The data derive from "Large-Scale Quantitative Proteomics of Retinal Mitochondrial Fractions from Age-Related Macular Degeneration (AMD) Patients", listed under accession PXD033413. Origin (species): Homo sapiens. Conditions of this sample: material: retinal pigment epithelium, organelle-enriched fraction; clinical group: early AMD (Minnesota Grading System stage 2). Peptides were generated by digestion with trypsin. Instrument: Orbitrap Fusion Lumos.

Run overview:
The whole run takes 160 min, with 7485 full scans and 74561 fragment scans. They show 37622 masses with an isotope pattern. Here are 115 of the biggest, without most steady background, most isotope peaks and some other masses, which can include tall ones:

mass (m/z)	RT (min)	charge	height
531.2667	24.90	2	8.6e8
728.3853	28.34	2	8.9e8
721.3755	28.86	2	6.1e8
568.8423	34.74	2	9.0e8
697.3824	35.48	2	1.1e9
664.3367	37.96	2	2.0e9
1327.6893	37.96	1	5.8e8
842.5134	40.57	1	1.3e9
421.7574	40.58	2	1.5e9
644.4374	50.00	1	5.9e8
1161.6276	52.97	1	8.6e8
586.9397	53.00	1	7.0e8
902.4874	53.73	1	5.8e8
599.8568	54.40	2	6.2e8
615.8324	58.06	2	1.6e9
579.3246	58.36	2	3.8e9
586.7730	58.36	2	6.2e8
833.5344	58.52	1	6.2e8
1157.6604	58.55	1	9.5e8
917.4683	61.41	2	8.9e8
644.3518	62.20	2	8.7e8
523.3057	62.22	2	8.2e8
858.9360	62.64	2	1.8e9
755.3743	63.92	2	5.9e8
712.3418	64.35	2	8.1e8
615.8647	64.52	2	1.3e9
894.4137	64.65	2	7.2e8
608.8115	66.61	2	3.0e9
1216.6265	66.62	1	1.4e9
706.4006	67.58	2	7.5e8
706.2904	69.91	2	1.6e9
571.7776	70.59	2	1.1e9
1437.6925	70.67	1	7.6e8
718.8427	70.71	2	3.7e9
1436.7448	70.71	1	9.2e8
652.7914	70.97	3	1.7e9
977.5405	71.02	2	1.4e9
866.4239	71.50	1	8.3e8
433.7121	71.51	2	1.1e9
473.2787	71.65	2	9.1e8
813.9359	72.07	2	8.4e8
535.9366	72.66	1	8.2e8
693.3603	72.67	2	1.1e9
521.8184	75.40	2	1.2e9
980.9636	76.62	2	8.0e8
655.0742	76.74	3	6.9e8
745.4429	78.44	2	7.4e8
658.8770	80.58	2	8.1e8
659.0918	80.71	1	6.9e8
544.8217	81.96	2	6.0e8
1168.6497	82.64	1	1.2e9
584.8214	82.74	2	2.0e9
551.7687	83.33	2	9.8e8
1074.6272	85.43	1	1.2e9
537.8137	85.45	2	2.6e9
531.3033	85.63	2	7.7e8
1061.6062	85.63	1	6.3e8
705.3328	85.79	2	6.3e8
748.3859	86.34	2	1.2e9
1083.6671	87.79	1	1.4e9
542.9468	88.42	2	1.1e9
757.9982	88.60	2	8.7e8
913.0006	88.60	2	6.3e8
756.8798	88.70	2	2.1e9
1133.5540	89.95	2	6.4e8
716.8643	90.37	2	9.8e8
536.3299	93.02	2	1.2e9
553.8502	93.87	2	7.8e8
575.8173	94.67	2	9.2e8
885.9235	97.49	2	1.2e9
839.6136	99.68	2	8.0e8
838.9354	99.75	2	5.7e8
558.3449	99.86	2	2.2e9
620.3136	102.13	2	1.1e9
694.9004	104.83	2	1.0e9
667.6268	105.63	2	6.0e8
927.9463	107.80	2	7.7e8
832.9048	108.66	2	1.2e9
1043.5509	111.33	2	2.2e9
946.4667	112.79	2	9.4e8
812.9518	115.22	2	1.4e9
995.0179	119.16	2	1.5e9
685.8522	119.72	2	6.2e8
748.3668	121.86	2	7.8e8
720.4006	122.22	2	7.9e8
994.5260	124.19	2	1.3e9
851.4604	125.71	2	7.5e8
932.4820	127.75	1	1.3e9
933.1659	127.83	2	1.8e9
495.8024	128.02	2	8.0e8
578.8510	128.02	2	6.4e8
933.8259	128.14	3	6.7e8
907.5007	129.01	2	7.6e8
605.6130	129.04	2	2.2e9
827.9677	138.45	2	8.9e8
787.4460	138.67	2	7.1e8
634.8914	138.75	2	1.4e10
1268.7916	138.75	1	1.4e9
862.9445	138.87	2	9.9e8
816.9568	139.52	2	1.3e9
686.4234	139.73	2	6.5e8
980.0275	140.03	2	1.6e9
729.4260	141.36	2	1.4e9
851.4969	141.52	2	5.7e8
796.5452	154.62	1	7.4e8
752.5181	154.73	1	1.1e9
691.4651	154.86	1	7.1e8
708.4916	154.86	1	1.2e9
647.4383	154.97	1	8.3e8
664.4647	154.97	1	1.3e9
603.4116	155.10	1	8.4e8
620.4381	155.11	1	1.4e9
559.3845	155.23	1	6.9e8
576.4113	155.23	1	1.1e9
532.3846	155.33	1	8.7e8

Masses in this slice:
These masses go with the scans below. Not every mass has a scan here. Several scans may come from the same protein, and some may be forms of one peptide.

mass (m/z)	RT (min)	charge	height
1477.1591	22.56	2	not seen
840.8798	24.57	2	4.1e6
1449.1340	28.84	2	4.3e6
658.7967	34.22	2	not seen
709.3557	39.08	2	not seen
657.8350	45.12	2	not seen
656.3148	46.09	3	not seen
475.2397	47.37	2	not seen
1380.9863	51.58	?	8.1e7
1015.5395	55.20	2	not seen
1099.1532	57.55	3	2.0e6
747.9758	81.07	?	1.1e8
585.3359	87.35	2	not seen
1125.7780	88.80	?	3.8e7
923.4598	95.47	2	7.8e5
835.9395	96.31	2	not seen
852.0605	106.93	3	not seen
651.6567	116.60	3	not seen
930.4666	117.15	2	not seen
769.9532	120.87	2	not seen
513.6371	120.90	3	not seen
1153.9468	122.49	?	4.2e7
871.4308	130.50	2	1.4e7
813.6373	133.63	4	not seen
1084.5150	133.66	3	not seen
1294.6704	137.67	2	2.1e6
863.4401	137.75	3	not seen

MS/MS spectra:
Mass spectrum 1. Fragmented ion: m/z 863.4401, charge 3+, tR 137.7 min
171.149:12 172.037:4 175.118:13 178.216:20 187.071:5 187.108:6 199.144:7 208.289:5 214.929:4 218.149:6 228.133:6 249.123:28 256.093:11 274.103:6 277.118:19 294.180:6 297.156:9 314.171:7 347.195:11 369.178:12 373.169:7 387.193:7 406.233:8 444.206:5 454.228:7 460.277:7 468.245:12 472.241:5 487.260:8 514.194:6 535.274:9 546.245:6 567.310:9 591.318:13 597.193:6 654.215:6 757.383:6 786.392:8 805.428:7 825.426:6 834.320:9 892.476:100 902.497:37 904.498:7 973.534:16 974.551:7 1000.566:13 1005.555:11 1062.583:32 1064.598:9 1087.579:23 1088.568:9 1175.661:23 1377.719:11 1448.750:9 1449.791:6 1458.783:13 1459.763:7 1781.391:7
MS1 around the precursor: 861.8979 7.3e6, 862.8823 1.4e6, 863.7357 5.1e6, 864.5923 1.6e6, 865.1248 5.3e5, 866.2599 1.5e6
Identified fragments: 347.20 -> y3 +AEK, 460.28 -> y4 +I, 591.32 -> y5 +M, 902.50 -> y8 +PTI, 973.53 -> y9 +A, 1087.58 -> y10 +N, 1458.78 -> y14, 199.14 -> b2 +VV, 314.17 -> b3 +D, 472.24 -> b5 +AS, 454.23 -> b5-18, 567.31 -> b6-18, 171.15 -> a2, 256.09 -> int DAS-18, 274.10 -> int DAS, 373.17 -> int VDAS
Assignment: VVDASIMPSMVSGNLNAPTIMIAEK (very likely)

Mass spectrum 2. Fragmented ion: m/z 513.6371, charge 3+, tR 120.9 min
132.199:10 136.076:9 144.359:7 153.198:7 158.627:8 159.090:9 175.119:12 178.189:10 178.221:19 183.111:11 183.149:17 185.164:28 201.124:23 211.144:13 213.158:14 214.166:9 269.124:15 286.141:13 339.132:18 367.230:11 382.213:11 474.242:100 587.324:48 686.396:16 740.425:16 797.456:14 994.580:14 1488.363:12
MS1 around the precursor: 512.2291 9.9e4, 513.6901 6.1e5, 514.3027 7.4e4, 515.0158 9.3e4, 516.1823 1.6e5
Identified fragments: 175.12 -> y1 +R, 474.24 -> y6, 587.32 -> y7 +L, 686.40 -> y8 +V, 213.16 -> b2 +VL, 740.43 -> b8, 185.16 -> a2
Assignment: VLTGNAIALVLGGGGAR (very likely)

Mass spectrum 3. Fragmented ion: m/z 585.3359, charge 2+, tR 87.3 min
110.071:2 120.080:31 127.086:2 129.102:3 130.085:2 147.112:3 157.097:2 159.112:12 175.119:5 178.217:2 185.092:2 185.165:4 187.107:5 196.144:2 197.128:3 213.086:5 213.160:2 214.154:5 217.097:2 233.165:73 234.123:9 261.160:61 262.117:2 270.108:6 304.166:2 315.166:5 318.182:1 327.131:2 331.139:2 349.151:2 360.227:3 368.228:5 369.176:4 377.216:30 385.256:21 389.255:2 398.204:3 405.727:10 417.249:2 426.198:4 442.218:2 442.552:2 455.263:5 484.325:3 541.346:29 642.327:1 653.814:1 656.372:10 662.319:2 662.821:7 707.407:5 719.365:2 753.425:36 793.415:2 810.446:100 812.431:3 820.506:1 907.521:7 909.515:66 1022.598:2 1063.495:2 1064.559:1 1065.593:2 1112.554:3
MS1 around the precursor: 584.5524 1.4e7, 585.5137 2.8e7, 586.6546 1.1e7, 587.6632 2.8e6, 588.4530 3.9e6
Identified fragments: 175.12 -> y1 +R, 385.26 -> y3 +PL, 484.33 -> y4 +V, 541.35 -> y5 +G, 656.37 -> y6 +D, 753.43 -> y7 +P, 377.22 -> y7(2+), 810.45 -> y8 +G, 405.73 -> y8(2+), 909.52 -> y9 +V, 455.26 -> y9(2+), 1022.60 -> y10 +L, 261.16 -> b2 +FL, 360.23 -> b3 +V, 417.25 -> b4 +G, 368.23 -> y3-17, 793.42 -> y8-17, 233.17 -> a2, 389.26 -> a4, 129.10 -> int VG-28, 157.10 -> int VG, 185.09 -> int PD-28, 185.17 -> int LV-28, 197.13 -> int VP, 213.09 -> int PD, 213.16 -> int LV, 270.11 -> int GPD, 327.13 -> int GPDG, 369.18 -> int VGPD, 120.08 -> immonium F
Assignment: FLVGPDGVPLR (near certain)

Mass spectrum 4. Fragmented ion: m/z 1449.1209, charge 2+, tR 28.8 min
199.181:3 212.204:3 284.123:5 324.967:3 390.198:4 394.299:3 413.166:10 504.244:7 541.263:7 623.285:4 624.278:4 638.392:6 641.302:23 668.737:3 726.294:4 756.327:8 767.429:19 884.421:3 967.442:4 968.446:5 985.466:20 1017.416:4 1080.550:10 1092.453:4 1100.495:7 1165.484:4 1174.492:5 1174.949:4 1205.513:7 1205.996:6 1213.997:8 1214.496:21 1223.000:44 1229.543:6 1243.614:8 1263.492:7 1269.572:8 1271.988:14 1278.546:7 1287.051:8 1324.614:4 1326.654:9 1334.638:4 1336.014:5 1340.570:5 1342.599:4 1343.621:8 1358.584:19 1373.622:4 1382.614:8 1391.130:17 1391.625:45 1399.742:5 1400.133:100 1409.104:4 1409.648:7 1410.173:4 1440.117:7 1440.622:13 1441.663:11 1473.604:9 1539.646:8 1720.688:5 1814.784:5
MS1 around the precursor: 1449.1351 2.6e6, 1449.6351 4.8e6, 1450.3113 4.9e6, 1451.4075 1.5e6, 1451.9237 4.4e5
Identified fragments: 390.20 -> y3 +KQD, 504.24 -> y4 +N, 641.30 -> y5 +H, 756.33 -> y6 +D, 884.42 -> y7 +K, 985.47 -> y8 +T, 1100.50 -> y9 +D, 1229.54 -> y10 +E, 1358.58 -> y11 +E, 1473.60 -> y12 +D, 1271.99 -> y21(2+), 1336.01 -> y22(2+) +K, 638.39 -> b6, 767.43 -> b7 +E, 1080.55 -> b10 +PSE, 1243.61 -> b11 +Y, 1539.65 -> b13 +T(ph)D, 1382.61 -> b23(2+), 623.29 -> y5-18, 624.28 -> y5-17, 967.44 -> y8-18, 968.45 -> y8-17, 1340.57 -> y11-18, 1174.49 -> y20-98(2+), 1223.00 -> y21-98(2+), 1263.49 -> y21-17(2+), 1287.05 -> y22-98(2+), 1326.65 -> b12-98, 1441.66 -> b13-98, 1814.78 -> b16-98, 1269.57 -> b22-98(2+), 1373.62 -> b23-18(2+), 199.18 -> a2, 1400.13 -> parent-98(2+), 1440.12 -> parent-18(2+), 1440.62 -> parent-17(2+), 284.12 -> int PGE, 413.17 -> int PGEE
Assignment: LLKPGEEPSEYT(ph)DEEDTKDHNKQD (very likely); or LLKPGEEPS(ph)EYTDEEDTKDHNKQD (long shot)

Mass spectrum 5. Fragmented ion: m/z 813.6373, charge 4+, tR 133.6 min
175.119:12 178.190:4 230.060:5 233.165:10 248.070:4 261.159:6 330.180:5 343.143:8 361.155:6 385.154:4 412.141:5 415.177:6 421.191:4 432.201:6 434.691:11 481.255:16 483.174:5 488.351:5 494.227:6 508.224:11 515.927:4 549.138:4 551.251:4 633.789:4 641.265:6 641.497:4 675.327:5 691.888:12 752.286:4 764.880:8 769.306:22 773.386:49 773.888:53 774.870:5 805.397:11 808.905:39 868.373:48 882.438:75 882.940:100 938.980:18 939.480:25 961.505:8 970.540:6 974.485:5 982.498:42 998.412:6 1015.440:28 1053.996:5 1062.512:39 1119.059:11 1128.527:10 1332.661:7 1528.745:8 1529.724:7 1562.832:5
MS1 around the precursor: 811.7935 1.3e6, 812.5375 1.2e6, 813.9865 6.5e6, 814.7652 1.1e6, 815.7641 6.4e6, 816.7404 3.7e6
Identified fragments: 175.12 -> y1 +R, 432.20 -> y3 +PC(cam), 805.40 -> y6 +PIY, 961.51 -> y7 +R, 481.26 -> y7(2+), 675.33 -> y10(2+) +C(cam)LD, 773.39 -> y12(2+) +PV, 515.93 -> y12(3+), 808.91 -> y13(2+) +A, 882.44 -> y14(2+) +F, 938.98 -> y15(2+) +L, 982.50 -> y16(2+) +S, 1062.51 -> y17(2+) +C(cam), 1119.06 -> y18(2+) +L, 412.14 -> b3 +NC(cam)H, 483.17 -> b4 +A, 769.31 -> b7 +GTQ, 385.15 -> b7(2+), 868.37 -> b8 +V, 434.69 -> b8(2+), 1015.44 -> b9 +F, 508.22 -> b9(2+), 1128.53 -> b10 +L, 415.18 -> y3-17, 1528.75 -> y12-17, 764.88 -> y12-17(2+), 1054.00 -> y17-17(2+), 998.41 -> b9-17, 230.06 -> int C(cam)S-18, 233.17 -> int FL-28, 248.07 -> int C(cam)S, 261.16 -> int FL, 343.14 -> int LC(cam)S-18, 361.16 -> int LC(cam)S, 421.19 -> int FLC(cam), 773.89 -> y12(2+) 13C, 882.94 -> y14(2+) 13C, 939.48 -> y15(2+) 13C
Assignment: NC(cam)HAGTQVFLC(cam)SLFAPVC(cam)LDRPIYPC(cam)R (near certain)

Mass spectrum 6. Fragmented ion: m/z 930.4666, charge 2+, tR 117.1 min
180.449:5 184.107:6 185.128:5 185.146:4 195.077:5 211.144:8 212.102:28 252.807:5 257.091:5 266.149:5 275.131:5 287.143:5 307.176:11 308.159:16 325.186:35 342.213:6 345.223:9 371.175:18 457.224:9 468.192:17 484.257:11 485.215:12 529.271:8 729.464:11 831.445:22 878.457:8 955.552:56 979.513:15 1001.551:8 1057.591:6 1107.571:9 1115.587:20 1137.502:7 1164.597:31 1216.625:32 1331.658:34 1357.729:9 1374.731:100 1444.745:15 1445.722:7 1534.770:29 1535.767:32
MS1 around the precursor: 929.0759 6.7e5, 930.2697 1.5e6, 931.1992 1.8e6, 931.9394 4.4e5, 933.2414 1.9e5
Identified fragments: 345.22 -> y3 +GLR, 729.46 -> y7, 955.55 -> y9 +PE, 1115.59 -> y10 +C(cam), 1216.63 -> y11 +T, 1331.66 -> y12 +D, 1444.75 -> y13 +L, 529.27 -> b5, 325.19 -> int PNL
Assignment: FGPNLDTC(cam)PEGTILGLR (very likely)

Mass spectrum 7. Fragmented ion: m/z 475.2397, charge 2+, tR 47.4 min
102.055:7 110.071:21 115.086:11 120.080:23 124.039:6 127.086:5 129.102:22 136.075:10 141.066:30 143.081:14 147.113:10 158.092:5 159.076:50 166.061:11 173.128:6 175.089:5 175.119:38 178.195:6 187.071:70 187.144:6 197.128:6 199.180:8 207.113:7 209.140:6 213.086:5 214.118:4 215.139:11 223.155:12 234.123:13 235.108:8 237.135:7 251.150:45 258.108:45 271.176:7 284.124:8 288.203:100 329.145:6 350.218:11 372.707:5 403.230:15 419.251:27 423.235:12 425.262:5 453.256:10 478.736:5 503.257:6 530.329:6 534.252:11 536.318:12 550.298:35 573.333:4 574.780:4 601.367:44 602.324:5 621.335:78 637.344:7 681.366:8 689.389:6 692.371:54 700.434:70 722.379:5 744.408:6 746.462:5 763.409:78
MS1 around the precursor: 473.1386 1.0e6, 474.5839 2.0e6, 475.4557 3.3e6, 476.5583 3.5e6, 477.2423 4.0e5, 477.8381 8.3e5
Identified fragments: 175.12 -> y1 +R, 288.20 -> y2 +L, 403.23 -> y3 +D, 550.30 -> y4 +F, 621.34 -> y5 +A, 692.37 -> y6 +A, 763.41 -> y7 +A, 187.07 -> b2 +GE, 258.11 -> b3 +A, 329.15 -> b4 +A, 158.09 -> y1-17, 271.18 -> y2-17, 159.08 -> a2, 115.09 -> int AA-28, 143.08 -> int AA, 214.12 -> int AAA, 102.06 -> immonium E, 120.08 -> immonium F
Assignment: GEAAAFDLR (near certain)
Likely also present: LHVAILER [z=2] - 251.15 -> b2, 350.22 -> b3, 530.33 -> y4, 601.37 -> y5, 700.43 -> y6

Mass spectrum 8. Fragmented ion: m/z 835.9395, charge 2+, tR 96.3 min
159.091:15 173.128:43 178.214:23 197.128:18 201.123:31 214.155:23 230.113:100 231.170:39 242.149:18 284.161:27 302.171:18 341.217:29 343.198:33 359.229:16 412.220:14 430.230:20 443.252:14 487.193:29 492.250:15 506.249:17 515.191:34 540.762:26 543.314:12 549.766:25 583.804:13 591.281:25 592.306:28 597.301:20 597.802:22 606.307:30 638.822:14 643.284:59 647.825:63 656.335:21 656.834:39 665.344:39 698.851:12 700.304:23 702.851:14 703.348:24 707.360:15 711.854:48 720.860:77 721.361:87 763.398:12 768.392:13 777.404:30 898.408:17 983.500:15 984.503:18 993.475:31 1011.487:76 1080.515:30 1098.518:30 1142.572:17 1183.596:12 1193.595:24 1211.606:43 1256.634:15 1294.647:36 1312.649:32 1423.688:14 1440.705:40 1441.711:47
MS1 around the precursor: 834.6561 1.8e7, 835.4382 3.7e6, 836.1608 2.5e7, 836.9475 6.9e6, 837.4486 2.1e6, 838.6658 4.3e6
Identified fragments: 231.17 -> y2 +IV, 359.23 -> y3 +Q, 515.19 -> b4, 643.28 -> b5 +K, 700.30 -> b6 +G, 898.41 -> b8 +PT, 1011.49 -> b9 +I, 506.25 -> b9(2+), 1098.52 -> b10 +S, 549.77 -> b10(2+), 1211.61 -> b11 +L, 606.31 -> b11(2+), 1312.65 -> b12 +T, 656.83 -> b12(2+), 1440.71 -> b13 +Q, 720.86 -> b13(2+), 777.40 -> b14(2+) +I, 341.22 -> y3-18, 443.25 -> y4-17, 993.48 -> b9-18, 1080.52 -> b10-18, 540.76 -> b10-18(2+), 1193.60 -> b11-18, 597.30 -> b11-18(2+), 1294.65 -> b12-18, 647.83 -> b12-18(2+), 1423.69 -> b13-17, 711.85 -> b13-18(2+), 768.39 -> b14-18(2+), 487.19 -> a4, 983.50 -> a9, 173.13 -> int IS-28, 201.12 -> int IS, 214.16 -> int QI-28, 230.11 -> int TQ, 242.15 -> int QI, 284.16 -> int TIS-18, 302.17 -> int TIS, 343.20 -> int LTQ, 430.23 -> int SLTQ, 597.80 -> b11-18(2+) 13C, 721.36 -> b13(2+) 13C, 984.50 -> a9 13C, 1441.71 -> b13 13C
Assignment: FDDHKGPTISLTQIV (near certain)

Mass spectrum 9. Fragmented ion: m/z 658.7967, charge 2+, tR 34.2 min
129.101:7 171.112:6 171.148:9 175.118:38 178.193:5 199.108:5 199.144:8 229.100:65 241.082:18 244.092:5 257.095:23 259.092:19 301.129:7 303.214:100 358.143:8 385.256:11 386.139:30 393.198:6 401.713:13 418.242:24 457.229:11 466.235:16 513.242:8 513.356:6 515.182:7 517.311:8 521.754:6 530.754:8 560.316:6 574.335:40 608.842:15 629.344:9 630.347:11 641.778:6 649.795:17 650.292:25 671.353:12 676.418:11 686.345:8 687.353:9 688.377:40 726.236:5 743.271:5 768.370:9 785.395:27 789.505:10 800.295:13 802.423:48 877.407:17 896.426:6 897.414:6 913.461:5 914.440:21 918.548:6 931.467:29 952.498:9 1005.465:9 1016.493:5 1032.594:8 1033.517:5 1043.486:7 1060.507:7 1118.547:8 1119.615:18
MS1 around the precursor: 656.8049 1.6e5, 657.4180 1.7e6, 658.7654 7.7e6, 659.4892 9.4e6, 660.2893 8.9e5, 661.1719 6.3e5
Identified fragments: 175.12 -> y1 +R, 303.21 -> y2 +K, 418.24 -> y3 +D, 517.31 -> y4 +V, 574.34 -> y5 +G, 688.38 -> y6 +N, 802.42 -> y7 +N, 401.71 -> y7(2+), 931.47 -> y8 +E, 466.24 -> y8(2+), 1060.51 -> y9 +E, 530.75 -> y9(2+), 257.10 -> b2 +C(pyrocam)L, 386.14 -> b3 +E, 515.18 -> b4 +E, 743.27 -> b6 +NN, 800.30 -> b7 +G, 671.35 -> y6-17, 785.40 -> y7-17, 393.20 -> y7-17(2+), 913.46 -> y8-18, 914.44 -> y8-17, 457.23 -> y8-18(2+), 1043.49 -> y9-17, 521.75 -> y9-18(2+), 726.24 -> b6-17, 229.10 -> a2, 358.14 -> a3, 649.80 -> parent-18(2+), 650.29 -> parent-17(2+), 241.08 -> int EE-18, 244.09 -> int EN, 259.09 -> int EE
Assignment: C(pyrocam)LEENNGVDKR (long shot); or C(pyrocam)IEENNGVDKR (long shot)

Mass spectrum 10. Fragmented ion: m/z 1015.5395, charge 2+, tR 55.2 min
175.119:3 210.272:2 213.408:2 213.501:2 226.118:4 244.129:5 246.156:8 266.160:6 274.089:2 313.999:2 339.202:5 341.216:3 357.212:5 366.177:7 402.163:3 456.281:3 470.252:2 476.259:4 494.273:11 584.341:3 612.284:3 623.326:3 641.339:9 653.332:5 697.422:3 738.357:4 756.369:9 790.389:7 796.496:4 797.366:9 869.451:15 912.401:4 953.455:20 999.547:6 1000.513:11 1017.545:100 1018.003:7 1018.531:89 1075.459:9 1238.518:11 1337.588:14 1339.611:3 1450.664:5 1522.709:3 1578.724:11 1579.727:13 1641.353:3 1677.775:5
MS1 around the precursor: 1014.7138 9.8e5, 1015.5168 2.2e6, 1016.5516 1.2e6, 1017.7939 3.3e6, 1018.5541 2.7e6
Identified fragments: nothing assigned
Assignment: no confident match

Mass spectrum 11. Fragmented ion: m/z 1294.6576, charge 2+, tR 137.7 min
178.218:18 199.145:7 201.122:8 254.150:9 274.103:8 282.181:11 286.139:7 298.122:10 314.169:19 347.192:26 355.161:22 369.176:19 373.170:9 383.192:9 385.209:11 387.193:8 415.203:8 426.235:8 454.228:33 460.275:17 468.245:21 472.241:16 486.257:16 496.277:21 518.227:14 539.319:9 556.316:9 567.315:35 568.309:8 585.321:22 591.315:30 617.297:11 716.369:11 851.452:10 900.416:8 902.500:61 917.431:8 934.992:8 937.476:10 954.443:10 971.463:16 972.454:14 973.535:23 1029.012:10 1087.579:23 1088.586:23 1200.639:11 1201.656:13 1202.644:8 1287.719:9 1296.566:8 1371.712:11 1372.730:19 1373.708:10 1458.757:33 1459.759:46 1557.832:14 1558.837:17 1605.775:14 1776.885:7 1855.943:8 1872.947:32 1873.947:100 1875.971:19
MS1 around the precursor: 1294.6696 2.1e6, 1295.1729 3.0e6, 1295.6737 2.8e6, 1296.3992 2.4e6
Same neutral mass as scan 1, at another charge and at about the same time. Recurring here: that scan's b5, y3, y4, y5, y8, y9, y10 and y14.
Identified fragments: 347.19 -> y3 +AEK, 460.28 -> y4 +I, 591.32 -> y5 +M, 902.50 -> y8 +PTI, 973.54 -> y9 +A, 1087.58 -> y10 +N, 1371.71 -> y13 +GNL, 1458.76 -> y14 +S, 1557.83 -> y15 +V, 1872.95 -> y18 +PSM, 199.15 -> b2 +VV, 314.17 -> b3 +D, 385.21 -> b4 +A, 472.24 -> b5 +S, 585.32 -> b6 +I, 716.37 -> b7 +M, 1855.94 -> y18-17, 454.23 -> b5-18, 567.32 -> b6-18, 274.10 -> int DAS, 286.14 -> int VDA, 373.17 -> int VDAS, 556.32 -> int PTIMI, 1088.59 -> y10 13C, 1459.76 -> y14 13C, 1558.84 -> y15 13C
Assignment: VVDASIMPSMVSGNLNAPTIMIAEK (near certain)

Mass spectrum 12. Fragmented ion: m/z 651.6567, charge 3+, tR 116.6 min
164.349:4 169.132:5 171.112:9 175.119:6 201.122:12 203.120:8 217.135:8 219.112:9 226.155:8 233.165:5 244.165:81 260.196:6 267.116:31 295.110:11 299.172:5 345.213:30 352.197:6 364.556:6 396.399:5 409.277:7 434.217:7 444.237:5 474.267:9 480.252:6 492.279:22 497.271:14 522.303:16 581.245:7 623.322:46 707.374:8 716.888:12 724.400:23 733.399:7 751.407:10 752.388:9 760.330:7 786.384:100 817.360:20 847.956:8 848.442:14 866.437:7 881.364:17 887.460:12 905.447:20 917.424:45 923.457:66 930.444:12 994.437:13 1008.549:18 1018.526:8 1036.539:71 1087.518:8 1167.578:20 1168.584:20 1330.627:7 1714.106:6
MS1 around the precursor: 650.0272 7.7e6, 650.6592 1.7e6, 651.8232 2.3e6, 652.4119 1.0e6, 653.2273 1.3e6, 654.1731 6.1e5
Identified fragments: 244.17 -> y2 +PK, 345.21 -> y3 +T, 492.28 -> y4 +F, 623.32 -> y5 +M, 786.38 -> y6 +Y, 917.42 -> y7 +M, 1087.52 -> y9 +GL, 171.11 -> b2 +GL, 522.30 -> b5 +TLH, 751.41 -> b8 +GAT, 866.44 -> b9 +N(deam), 923.46 -> b10 +G, 1036.54 -> b11 +L, 1167.58 -> b12 +M, 226.16 -> y2-18, 474.27 -> y4-18, 733.40 -> b8-18, 905.45 -> b10-18, 1018.53 -> b11-18, 1008.55 -> a11, 267.12 -> int MY-28, 295.11 -> int MY, 352.20 -> int TLH, 1168.58 -> b12 13C
Assignment: GLTLHGATN(deam)GLMYMFTPK (near certain)

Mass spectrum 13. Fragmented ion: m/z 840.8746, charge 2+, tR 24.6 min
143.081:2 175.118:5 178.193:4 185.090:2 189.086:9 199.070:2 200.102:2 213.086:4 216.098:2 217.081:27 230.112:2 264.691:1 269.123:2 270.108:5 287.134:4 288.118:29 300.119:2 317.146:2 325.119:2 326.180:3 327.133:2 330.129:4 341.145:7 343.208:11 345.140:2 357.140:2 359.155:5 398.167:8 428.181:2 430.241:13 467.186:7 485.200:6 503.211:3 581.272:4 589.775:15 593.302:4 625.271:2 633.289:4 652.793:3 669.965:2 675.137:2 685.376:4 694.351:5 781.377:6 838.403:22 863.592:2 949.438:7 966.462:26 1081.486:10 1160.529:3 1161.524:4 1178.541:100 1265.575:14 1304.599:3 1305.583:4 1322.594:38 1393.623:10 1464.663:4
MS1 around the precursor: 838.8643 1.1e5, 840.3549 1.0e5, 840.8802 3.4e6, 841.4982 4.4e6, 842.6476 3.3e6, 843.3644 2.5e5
Identified fragments: 175.12 -> y1 +R, 343.21 -> y3 +PA, 430.24 -> y4 +S, 593.30 -> y5 +Y, 694.35 -> y6 +T, 781.38 -> y7 +S, 838.40 -> y8 +G, 966.46 -> y9 +Q, 1081.49 -> y10 +D, 1178.54 -> y11 +P, 589.78 -> y11(2+), 1265.58 -> y12 +S, 633.29 -> y12(2+), 1322.59 -> y13 +G, 1393.62 -> y14 +A, 1464.66 -> y15 +A, 217.08 -> b2 +SE, 288.12 -> b3 +A, 359.16 -> b4 +A, 503.21 -> b6 +GS, 326.18 -> y3-17, 949.44 -> y9-17, 1160.53 -> y11-18, 1161.52 -> y11-17, 652.79 -> y13-18(2+), 199.07 -> b2-18, 270.11 -> b3-18, 341.15 -> b4-18, 398.17 -> b5-18, 485.20 -> b6-18, 189.09 -> a2, 143.08 -> int AA, 185.09 -> int SP, 200.10 -> int AAG, 213.09 -> int PD, 216.10 -> int AGS, 287.13 -> int AAGS, 300.12 -> int SPD, 357.14 -> int GSPD
Assignment: SEAAGSPDQGSTYSPAR (near certain)

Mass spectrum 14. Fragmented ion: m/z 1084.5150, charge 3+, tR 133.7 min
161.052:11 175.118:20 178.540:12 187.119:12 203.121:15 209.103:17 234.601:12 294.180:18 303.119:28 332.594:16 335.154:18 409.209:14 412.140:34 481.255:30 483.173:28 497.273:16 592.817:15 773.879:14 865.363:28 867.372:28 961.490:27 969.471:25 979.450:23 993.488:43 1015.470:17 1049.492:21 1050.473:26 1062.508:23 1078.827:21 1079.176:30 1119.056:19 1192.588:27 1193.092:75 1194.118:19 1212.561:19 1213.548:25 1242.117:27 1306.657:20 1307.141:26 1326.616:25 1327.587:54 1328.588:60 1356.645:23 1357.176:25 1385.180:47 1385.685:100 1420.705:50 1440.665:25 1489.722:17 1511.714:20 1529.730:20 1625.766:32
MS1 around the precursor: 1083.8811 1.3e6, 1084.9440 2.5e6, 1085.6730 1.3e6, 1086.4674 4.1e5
Same neutral mass as scan 5, at another charge and at about the same time. The peaks in common include that scan's b3, b4, y1, y7, y7(2+), y17(2+) and y18(2+).
Identified fragments: 175.12 -> y1 +R, 335.15 -> y2 +C(cam), 961.49 -> y7, 481.26 -> y7(2+), 1062.51 -> y17(2+), 1119.06 -> y18(2+) +L, 1192.59 -> y19(2+) +F, 1242.12 -> y20(2+) +V, 1385.18 -> y23(2+) +GTQ, 1420.71 -> y24(2+) +A, 412.14 -> b3 +NC(cam)H, 483.17 -> b4 +A, 1078.83 -> parent-17(3+), 1193.09 -> y19(2+) 13C, 1385.69 -> y23(2+) 13C
Assignment: NC(cam)HAGTQVFLC(cam)SLFAPVC(cam)LDRPIYPC(cam)R (very likely)

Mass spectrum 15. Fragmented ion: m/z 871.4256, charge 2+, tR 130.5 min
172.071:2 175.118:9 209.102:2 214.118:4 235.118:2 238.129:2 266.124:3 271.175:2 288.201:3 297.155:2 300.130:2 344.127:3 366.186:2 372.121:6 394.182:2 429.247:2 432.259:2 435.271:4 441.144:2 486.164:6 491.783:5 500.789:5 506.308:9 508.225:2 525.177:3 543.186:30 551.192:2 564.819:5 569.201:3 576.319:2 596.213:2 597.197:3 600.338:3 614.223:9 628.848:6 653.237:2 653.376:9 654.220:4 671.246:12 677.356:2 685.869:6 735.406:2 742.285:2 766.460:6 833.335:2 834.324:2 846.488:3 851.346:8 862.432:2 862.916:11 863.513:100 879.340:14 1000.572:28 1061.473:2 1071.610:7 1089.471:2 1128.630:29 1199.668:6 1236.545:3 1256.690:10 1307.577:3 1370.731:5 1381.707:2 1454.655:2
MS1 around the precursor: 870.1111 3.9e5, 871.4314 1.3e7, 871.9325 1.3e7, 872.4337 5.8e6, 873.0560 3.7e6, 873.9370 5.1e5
Identified fragments: 175.12 -> y1 +R, 288.20 -> y2 +L, 435.27 -> y3 +F, 506.31 -> y4 +A, 653.38 -> y5 +F, 766.46 -> y6 +L, 863.51 -> y7 +P, 1000.57 -> y8 +H, 500.79 -> y8(2+), 1071.61 -> y9 +A, 1128.63 -> y10 +G, 564.82 -> y10(2+), 1199.67 -> y11 +A, 600.34 -> y11(2+), 1256.69 -> y12 +G, 628.85 -> y12(2+), 1370.73 -> y13 +N, 685.87 -> y13(2+), 735.41 -> y14(2+) +V, 372.12 -> b3 +C(pyrocam)EV, 486.16 -> b4 +N, 543.19 -> b5 +G, 614.22 -> b6 +A, 671.25 -> b7 +G, 742.29 -> b8 +A, 879.34 -> b9 +H, 1089.47 -> b11 +PL, 1236.55 -> b12 +F, 1307.58 -> b13 +A, 1454.66 -> b14 +F, 271.18 -> y2-17, 846.49 -> y7-17, 677.36 -> y13-17(2+), 525.18 -> b5-18, 596.21 -> b6-18, 597.20 -> b6-17, 653.24 -> b7-18, 654.22 -> b7-17, 344.13 -> a3, 851.35 -> a9, 862.92 -> parent-17(2+), 172.07 -> int NG, 209.10 -> int AH, 214.12 -> int VN, 235.12 -> int HP, 266.12 -> int GAH, 300.13 -> int NGAG, 429.25 -> int PLFA, 576.32 -> int PLFAF
Assignment: C(pyrocam)EVNGAGAHPLFAFLR (likely)

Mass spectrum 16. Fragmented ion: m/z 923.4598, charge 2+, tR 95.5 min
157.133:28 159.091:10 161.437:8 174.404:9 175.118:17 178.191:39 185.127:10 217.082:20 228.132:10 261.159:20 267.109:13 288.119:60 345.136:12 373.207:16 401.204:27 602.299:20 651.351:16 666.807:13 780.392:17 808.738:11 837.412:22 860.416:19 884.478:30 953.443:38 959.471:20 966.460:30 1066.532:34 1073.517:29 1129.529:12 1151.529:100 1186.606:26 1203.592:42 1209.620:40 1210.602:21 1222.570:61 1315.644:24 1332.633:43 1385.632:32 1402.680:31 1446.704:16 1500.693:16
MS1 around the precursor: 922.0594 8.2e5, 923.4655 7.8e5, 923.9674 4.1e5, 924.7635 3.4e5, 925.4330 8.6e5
Identified fragments: 175.12 -> y1 +R, 953.44 -> y8, 1066.53 -> y9 +L, 1203.59 -> y10 +H, 602.30 -> y10(2+), 1332.63 -> y11 +E, 217.08 -> b2 +SE, 288.12 -> b3 +A, 401.20 -> b4 +I, 780.39 -> b7 +IEH, 373.21 -> a4
Assignment: SEAIIEHLC(cam)ASEFALR (near certain)

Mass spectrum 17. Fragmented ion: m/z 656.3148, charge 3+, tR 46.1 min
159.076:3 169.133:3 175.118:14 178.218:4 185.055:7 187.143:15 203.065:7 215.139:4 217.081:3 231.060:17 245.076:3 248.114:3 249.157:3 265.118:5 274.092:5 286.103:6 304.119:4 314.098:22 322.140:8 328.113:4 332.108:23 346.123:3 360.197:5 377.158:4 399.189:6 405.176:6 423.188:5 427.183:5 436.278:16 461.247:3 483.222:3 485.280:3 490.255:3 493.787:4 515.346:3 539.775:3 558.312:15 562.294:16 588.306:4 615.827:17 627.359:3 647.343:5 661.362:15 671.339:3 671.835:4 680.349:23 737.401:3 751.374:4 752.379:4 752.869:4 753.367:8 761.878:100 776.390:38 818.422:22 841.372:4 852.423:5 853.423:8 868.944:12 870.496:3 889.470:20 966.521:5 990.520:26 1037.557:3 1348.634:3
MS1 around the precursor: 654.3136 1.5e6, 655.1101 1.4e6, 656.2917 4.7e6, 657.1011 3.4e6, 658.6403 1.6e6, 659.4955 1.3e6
Identified fragments: 175.12 -> y1 +R, 515.35 -> y4 +AIR, 436.28 -> y7(2+) +VKE, 493.79 -> y8(2+) +D, 558.31 -> y9(2+) +E, 615.83 -> y10(2+) +D, 680.35 -> y11(2+) +E, 761.88 -> y12(2+) +Y, 818.42 -> y13(2+) +I, 868.94 -> y14(2+) +T, 231.06 -> b2 +DD, 332.11 -> b3 +T, 627.36 -> y5-17, 485.28 -> y8-17(2+), 671.34 -> y11-18(2+), 671.84 -> y11-17(2+), 752.87 -> y12-18(2+), 753.37 -> y12-17(2+), 314.10 -> b3-18, 427.18 -> b4-18, 203.07 -> a2, 304.12 -> a3, 187.14 -> int TI-28, 215.14 -> int TI, 217.08 -> int DT, 245.08 -> int ED
Assignment: DDTIYEDEDVKEAIRR (near certain)

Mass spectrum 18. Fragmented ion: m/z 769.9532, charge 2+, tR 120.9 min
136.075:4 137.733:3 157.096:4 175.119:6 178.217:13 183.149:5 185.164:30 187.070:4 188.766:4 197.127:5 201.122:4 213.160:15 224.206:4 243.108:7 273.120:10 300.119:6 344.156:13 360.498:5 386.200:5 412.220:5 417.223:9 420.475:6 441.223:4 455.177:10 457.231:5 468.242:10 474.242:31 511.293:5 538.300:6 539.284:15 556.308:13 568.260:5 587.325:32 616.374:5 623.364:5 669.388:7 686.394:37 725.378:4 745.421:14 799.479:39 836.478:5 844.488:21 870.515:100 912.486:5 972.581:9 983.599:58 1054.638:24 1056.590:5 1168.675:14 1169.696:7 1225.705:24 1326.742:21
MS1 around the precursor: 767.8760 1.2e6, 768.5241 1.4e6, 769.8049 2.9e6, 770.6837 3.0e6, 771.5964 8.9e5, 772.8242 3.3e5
The same neutral mass as scan 2, in a different charge state and at about the same time. The peaks in common include scan 2's b2, y1, y6, y7 and y8.
Identified fragments: 175.12 -> y1 +R, 417.22 -> y5, 474.24 -> y6 +G, 587.33 -> y7 +L, 686.39 -> y8 +V, 799.48 -> y9 +L, 870.52 -> y10 +A, 983.60 -> y11 +I, 1054.64 -> y12 +A, 1168.68 -> y13 +N, 1225.71 -> y14 +G, 1326.74 -> y15 +T, 213.16 -> b2 +VL, 556.31 -> b6, 669.39 -> b7 +I, 468.24 -> b5-17, 538.30 -> b6-18, 539.28 -> b6-17, 185.16 -> a2, 243.11 -> int GNA, 273.12 -> int TGN, 344.16 -> int TGNA, 386.20 -> int LTGN
Assignment: VLTGNAIALVLGGGGAR (near certain)

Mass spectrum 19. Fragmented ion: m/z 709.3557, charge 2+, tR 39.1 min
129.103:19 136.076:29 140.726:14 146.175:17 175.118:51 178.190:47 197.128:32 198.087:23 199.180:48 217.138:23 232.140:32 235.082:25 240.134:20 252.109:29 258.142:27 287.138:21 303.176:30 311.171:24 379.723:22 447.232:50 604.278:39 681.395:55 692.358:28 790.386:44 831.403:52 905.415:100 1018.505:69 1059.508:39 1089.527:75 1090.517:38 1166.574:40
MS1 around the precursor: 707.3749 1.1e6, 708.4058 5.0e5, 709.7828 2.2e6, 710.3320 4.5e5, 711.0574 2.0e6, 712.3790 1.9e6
Identified fragments: 175.12 -> y1 +R, 604.28 -> y4 +HEY, 790.39 -> y6 +SV, 905.42 -> y7 +D, 1018.51 -> y8 +L, 1089.53 -> y9 +A, 258.14 -> b3 +LGS, 240.13 -> b3-18, 311.17 -> b4-18, 136.08 -> immonium Y
Assignment: LGSAALDSVHEYR (near certain)

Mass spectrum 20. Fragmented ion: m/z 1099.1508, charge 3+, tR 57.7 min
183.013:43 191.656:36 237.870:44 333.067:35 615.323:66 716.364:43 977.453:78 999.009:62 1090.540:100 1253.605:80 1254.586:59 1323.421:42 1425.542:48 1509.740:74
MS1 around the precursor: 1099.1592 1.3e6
Identified fragments: 615.32 -> y5, 716.36 -> y6 +T, 977.45 -> y8 +TC(cam), 1090.54 -> y9 +I, 1253.61 -> y10 +Y, 1509.74 -> y13 +GAQ
Assignment: MTTAC(cam)SPHNPQC(cam)TADLGAQYITC(cam)TPHYAK isolated at M+1 (toss-up)

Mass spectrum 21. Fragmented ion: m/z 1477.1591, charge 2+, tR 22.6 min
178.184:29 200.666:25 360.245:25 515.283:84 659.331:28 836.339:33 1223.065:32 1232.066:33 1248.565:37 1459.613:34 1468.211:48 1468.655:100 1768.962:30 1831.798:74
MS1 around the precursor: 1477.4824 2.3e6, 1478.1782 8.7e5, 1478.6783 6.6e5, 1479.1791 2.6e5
Identified fragments: 515.28 -> y5, 659.33 -> y7 +GS, 1248.57 -> y13, 1831.80 -> y19, 836.34 -> b8, 1468.66 -> parent-17(2+)
Assignment: ESSTESSQSAKPVSGQDTSGNTEGSPAAEK (toss-up)

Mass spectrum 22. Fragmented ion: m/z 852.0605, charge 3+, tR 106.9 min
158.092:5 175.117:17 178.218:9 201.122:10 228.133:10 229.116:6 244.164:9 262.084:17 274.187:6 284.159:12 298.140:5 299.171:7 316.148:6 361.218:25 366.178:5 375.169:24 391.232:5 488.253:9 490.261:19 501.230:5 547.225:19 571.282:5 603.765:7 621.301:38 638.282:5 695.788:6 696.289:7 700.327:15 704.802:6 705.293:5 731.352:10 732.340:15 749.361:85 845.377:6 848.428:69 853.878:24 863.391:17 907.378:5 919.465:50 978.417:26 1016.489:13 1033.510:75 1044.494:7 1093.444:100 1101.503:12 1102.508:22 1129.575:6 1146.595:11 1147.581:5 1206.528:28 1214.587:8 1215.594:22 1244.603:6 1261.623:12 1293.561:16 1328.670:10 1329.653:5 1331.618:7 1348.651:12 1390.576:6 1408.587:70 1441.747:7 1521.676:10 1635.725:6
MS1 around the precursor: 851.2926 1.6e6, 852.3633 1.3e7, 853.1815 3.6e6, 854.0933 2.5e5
Identified fragments: 175.12 -> y1 +R, 274.19 -> y2 +V, 361.22 -> y3 +S, 490.26 -> y4 +E, 621.30 -> y5 +M, 749.36 -> y6 +Q, 848.43 -> y7 +V, 919.47 -> y8 +A, 1033.51 -> y9 +N, 1146.60 -> y10 +L, 1261.62 -> y11 +D, 1348.65 -> y12 +S, 571.28 -> b5, 700.33 -> b6 +E, 863.39 -> b7 +Y, 978.42 -> b8 +D, 1093.44 -> b9 +D, 547.23 -> b9(2+), 1206.53 -> b10 +L, 603.77 -> b10(2+), 1293.56 -> b11 +S, 1408.59 -> b12 +D, 704.80 -> b12(2+), 1521.68 -> b13 +L, 1635.73 -> b14 +N, 853.88 -> b15(2+) +A, 158.09 -> y1-17, 731.35 -> y6-18, 732.34 -> y6-17, 366.18 -> y6-18(2+), 1016.49 -> y9-17, 1129.58 -> y10-17, 1244.60 -> y11-17, 1331.62 -> y12-17, 845.38 -> b7-18, 638.28 -> b11-18(2+), 1390.58 -> b12-18, 695.79 -> b12-18(2+), 696.29 -> b12-17(2+), 201.12 -> int LS, 228.13 -> int LN, 229.12 -> int DL, 298.14 -> int DLS-18, 299.17 -> int LNA, 316.15 -> int DLS
Assignment: DALRDEYDDLSDLNAVQMESVR (near certain)

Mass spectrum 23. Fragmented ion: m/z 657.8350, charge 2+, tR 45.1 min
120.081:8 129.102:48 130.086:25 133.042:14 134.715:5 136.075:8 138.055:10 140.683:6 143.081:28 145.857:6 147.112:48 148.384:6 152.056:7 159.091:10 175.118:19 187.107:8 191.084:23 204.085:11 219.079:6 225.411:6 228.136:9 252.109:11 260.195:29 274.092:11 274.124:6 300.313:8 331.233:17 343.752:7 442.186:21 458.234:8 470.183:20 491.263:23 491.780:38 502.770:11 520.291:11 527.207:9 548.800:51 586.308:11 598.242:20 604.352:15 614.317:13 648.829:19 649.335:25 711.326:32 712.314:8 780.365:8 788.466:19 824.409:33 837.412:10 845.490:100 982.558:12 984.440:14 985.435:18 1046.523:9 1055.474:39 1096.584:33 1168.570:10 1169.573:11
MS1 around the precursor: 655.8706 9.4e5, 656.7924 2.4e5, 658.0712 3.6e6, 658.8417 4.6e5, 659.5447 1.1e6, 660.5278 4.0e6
Identified fragments: nothing assigned
Assignment: not identified

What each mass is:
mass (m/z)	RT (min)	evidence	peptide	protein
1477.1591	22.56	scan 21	ESSTESSQSAKPVSGQDTSGNTEGSPAAEK (uncertain)	CLCC1, if the peptide is right
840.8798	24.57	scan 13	SEAAGSPDQGSTYSPAR	CLCC1
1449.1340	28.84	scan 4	LLKPGEEPSEYT(ph)DEEDTKDHNKQD (site uncertain)	PGRMC2
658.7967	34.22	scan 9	C(pyrocam)LEENNGVDKR (only a guess)	SLC1A3 (or a close relative), if the peptide is right
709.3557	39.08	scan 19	LGSAALDSVHEYR	PNPLA7
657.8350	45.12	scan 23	unassigned	-
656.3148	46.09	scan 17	DDTIYEDEDVKEAIRR	UQCRB
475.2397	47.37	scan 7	GEAAAFDLR	DHRS13
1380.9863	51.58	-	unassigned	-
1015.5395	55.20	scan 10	unassigned	-
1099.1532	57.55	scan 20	MTTAC(cam)SPHNPQC(cam)TADLGAQYITC(cam)TPHYAK isolated at M+1 (uncertain)	RNLS, if the peptide is right
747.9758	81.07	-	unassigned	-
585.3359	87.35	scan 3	FLVGPDGVPLR	GPX1
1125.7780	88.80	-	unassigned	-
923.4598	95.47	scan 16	SEAIIEHLC(cam)ASEFALR	SFRP1
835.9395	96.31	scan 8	FDDHKGPTISLTQIV	ATP6AP1
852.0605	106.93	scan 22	DALRDEYDDLSDLNAVQMESVR	PGRMC2
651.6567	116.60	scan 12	GLTLHGATN(deam)GLMYMFTPK	SLC6A20
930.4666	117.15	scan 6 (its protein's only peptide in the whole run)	FGPNLDTC(cam)PEGTILGLR	NEURL4 (rests on one peptide)
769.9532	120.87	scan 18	VLTGNAIALVLGGGGAR	PNPLA7
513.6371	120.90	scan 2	VLTGNAIALVLGGGGAR	PNPLA7
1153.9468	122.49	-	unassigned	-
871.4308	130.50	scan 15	C(pyrocam)EVNGAGAHPLFAFLR (uncertain)	GPX1, if the peptide is right
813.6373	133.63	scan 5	NC(cam)HAGTQVFLC(cam)SLFAPVC(cam)LDRPIYPC(cam)R	SFRP1
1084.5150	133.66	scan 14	NC(cam)HAGTQVFLC(cam)SLFAPVC(cam)LDRPIYPC(cam)R	SFRP1
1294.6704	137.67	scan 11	VVDASIMPSMVSGNLNAPTIMIAEK	CHDH
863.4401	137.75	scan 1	VVDASIMPSMVSGNLNAPTIMIAEK	CHDH

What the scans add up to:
- Scans 2, 18 and 19: 2 peptides of Patatin-like phospholipase domain-containing protein 7 (PNPLA7, Q6ZV29). These scans cover residues 772-784 and 920-936 of its 1317 residues.
- Scans 4 and 22: 2 peptides of Membrane-associated progesterone receptor component 2 (PGRMC2, O15173). These scans cover residues 163-184 and 200-223 of its 223 residues.
- Scans 5, 14 and 16: 2 peptides of Secreted frizzled-related protein 1 (SFRP1, Q8N474). These scans cover residues 104-130 and 195-210 of its 314 residues.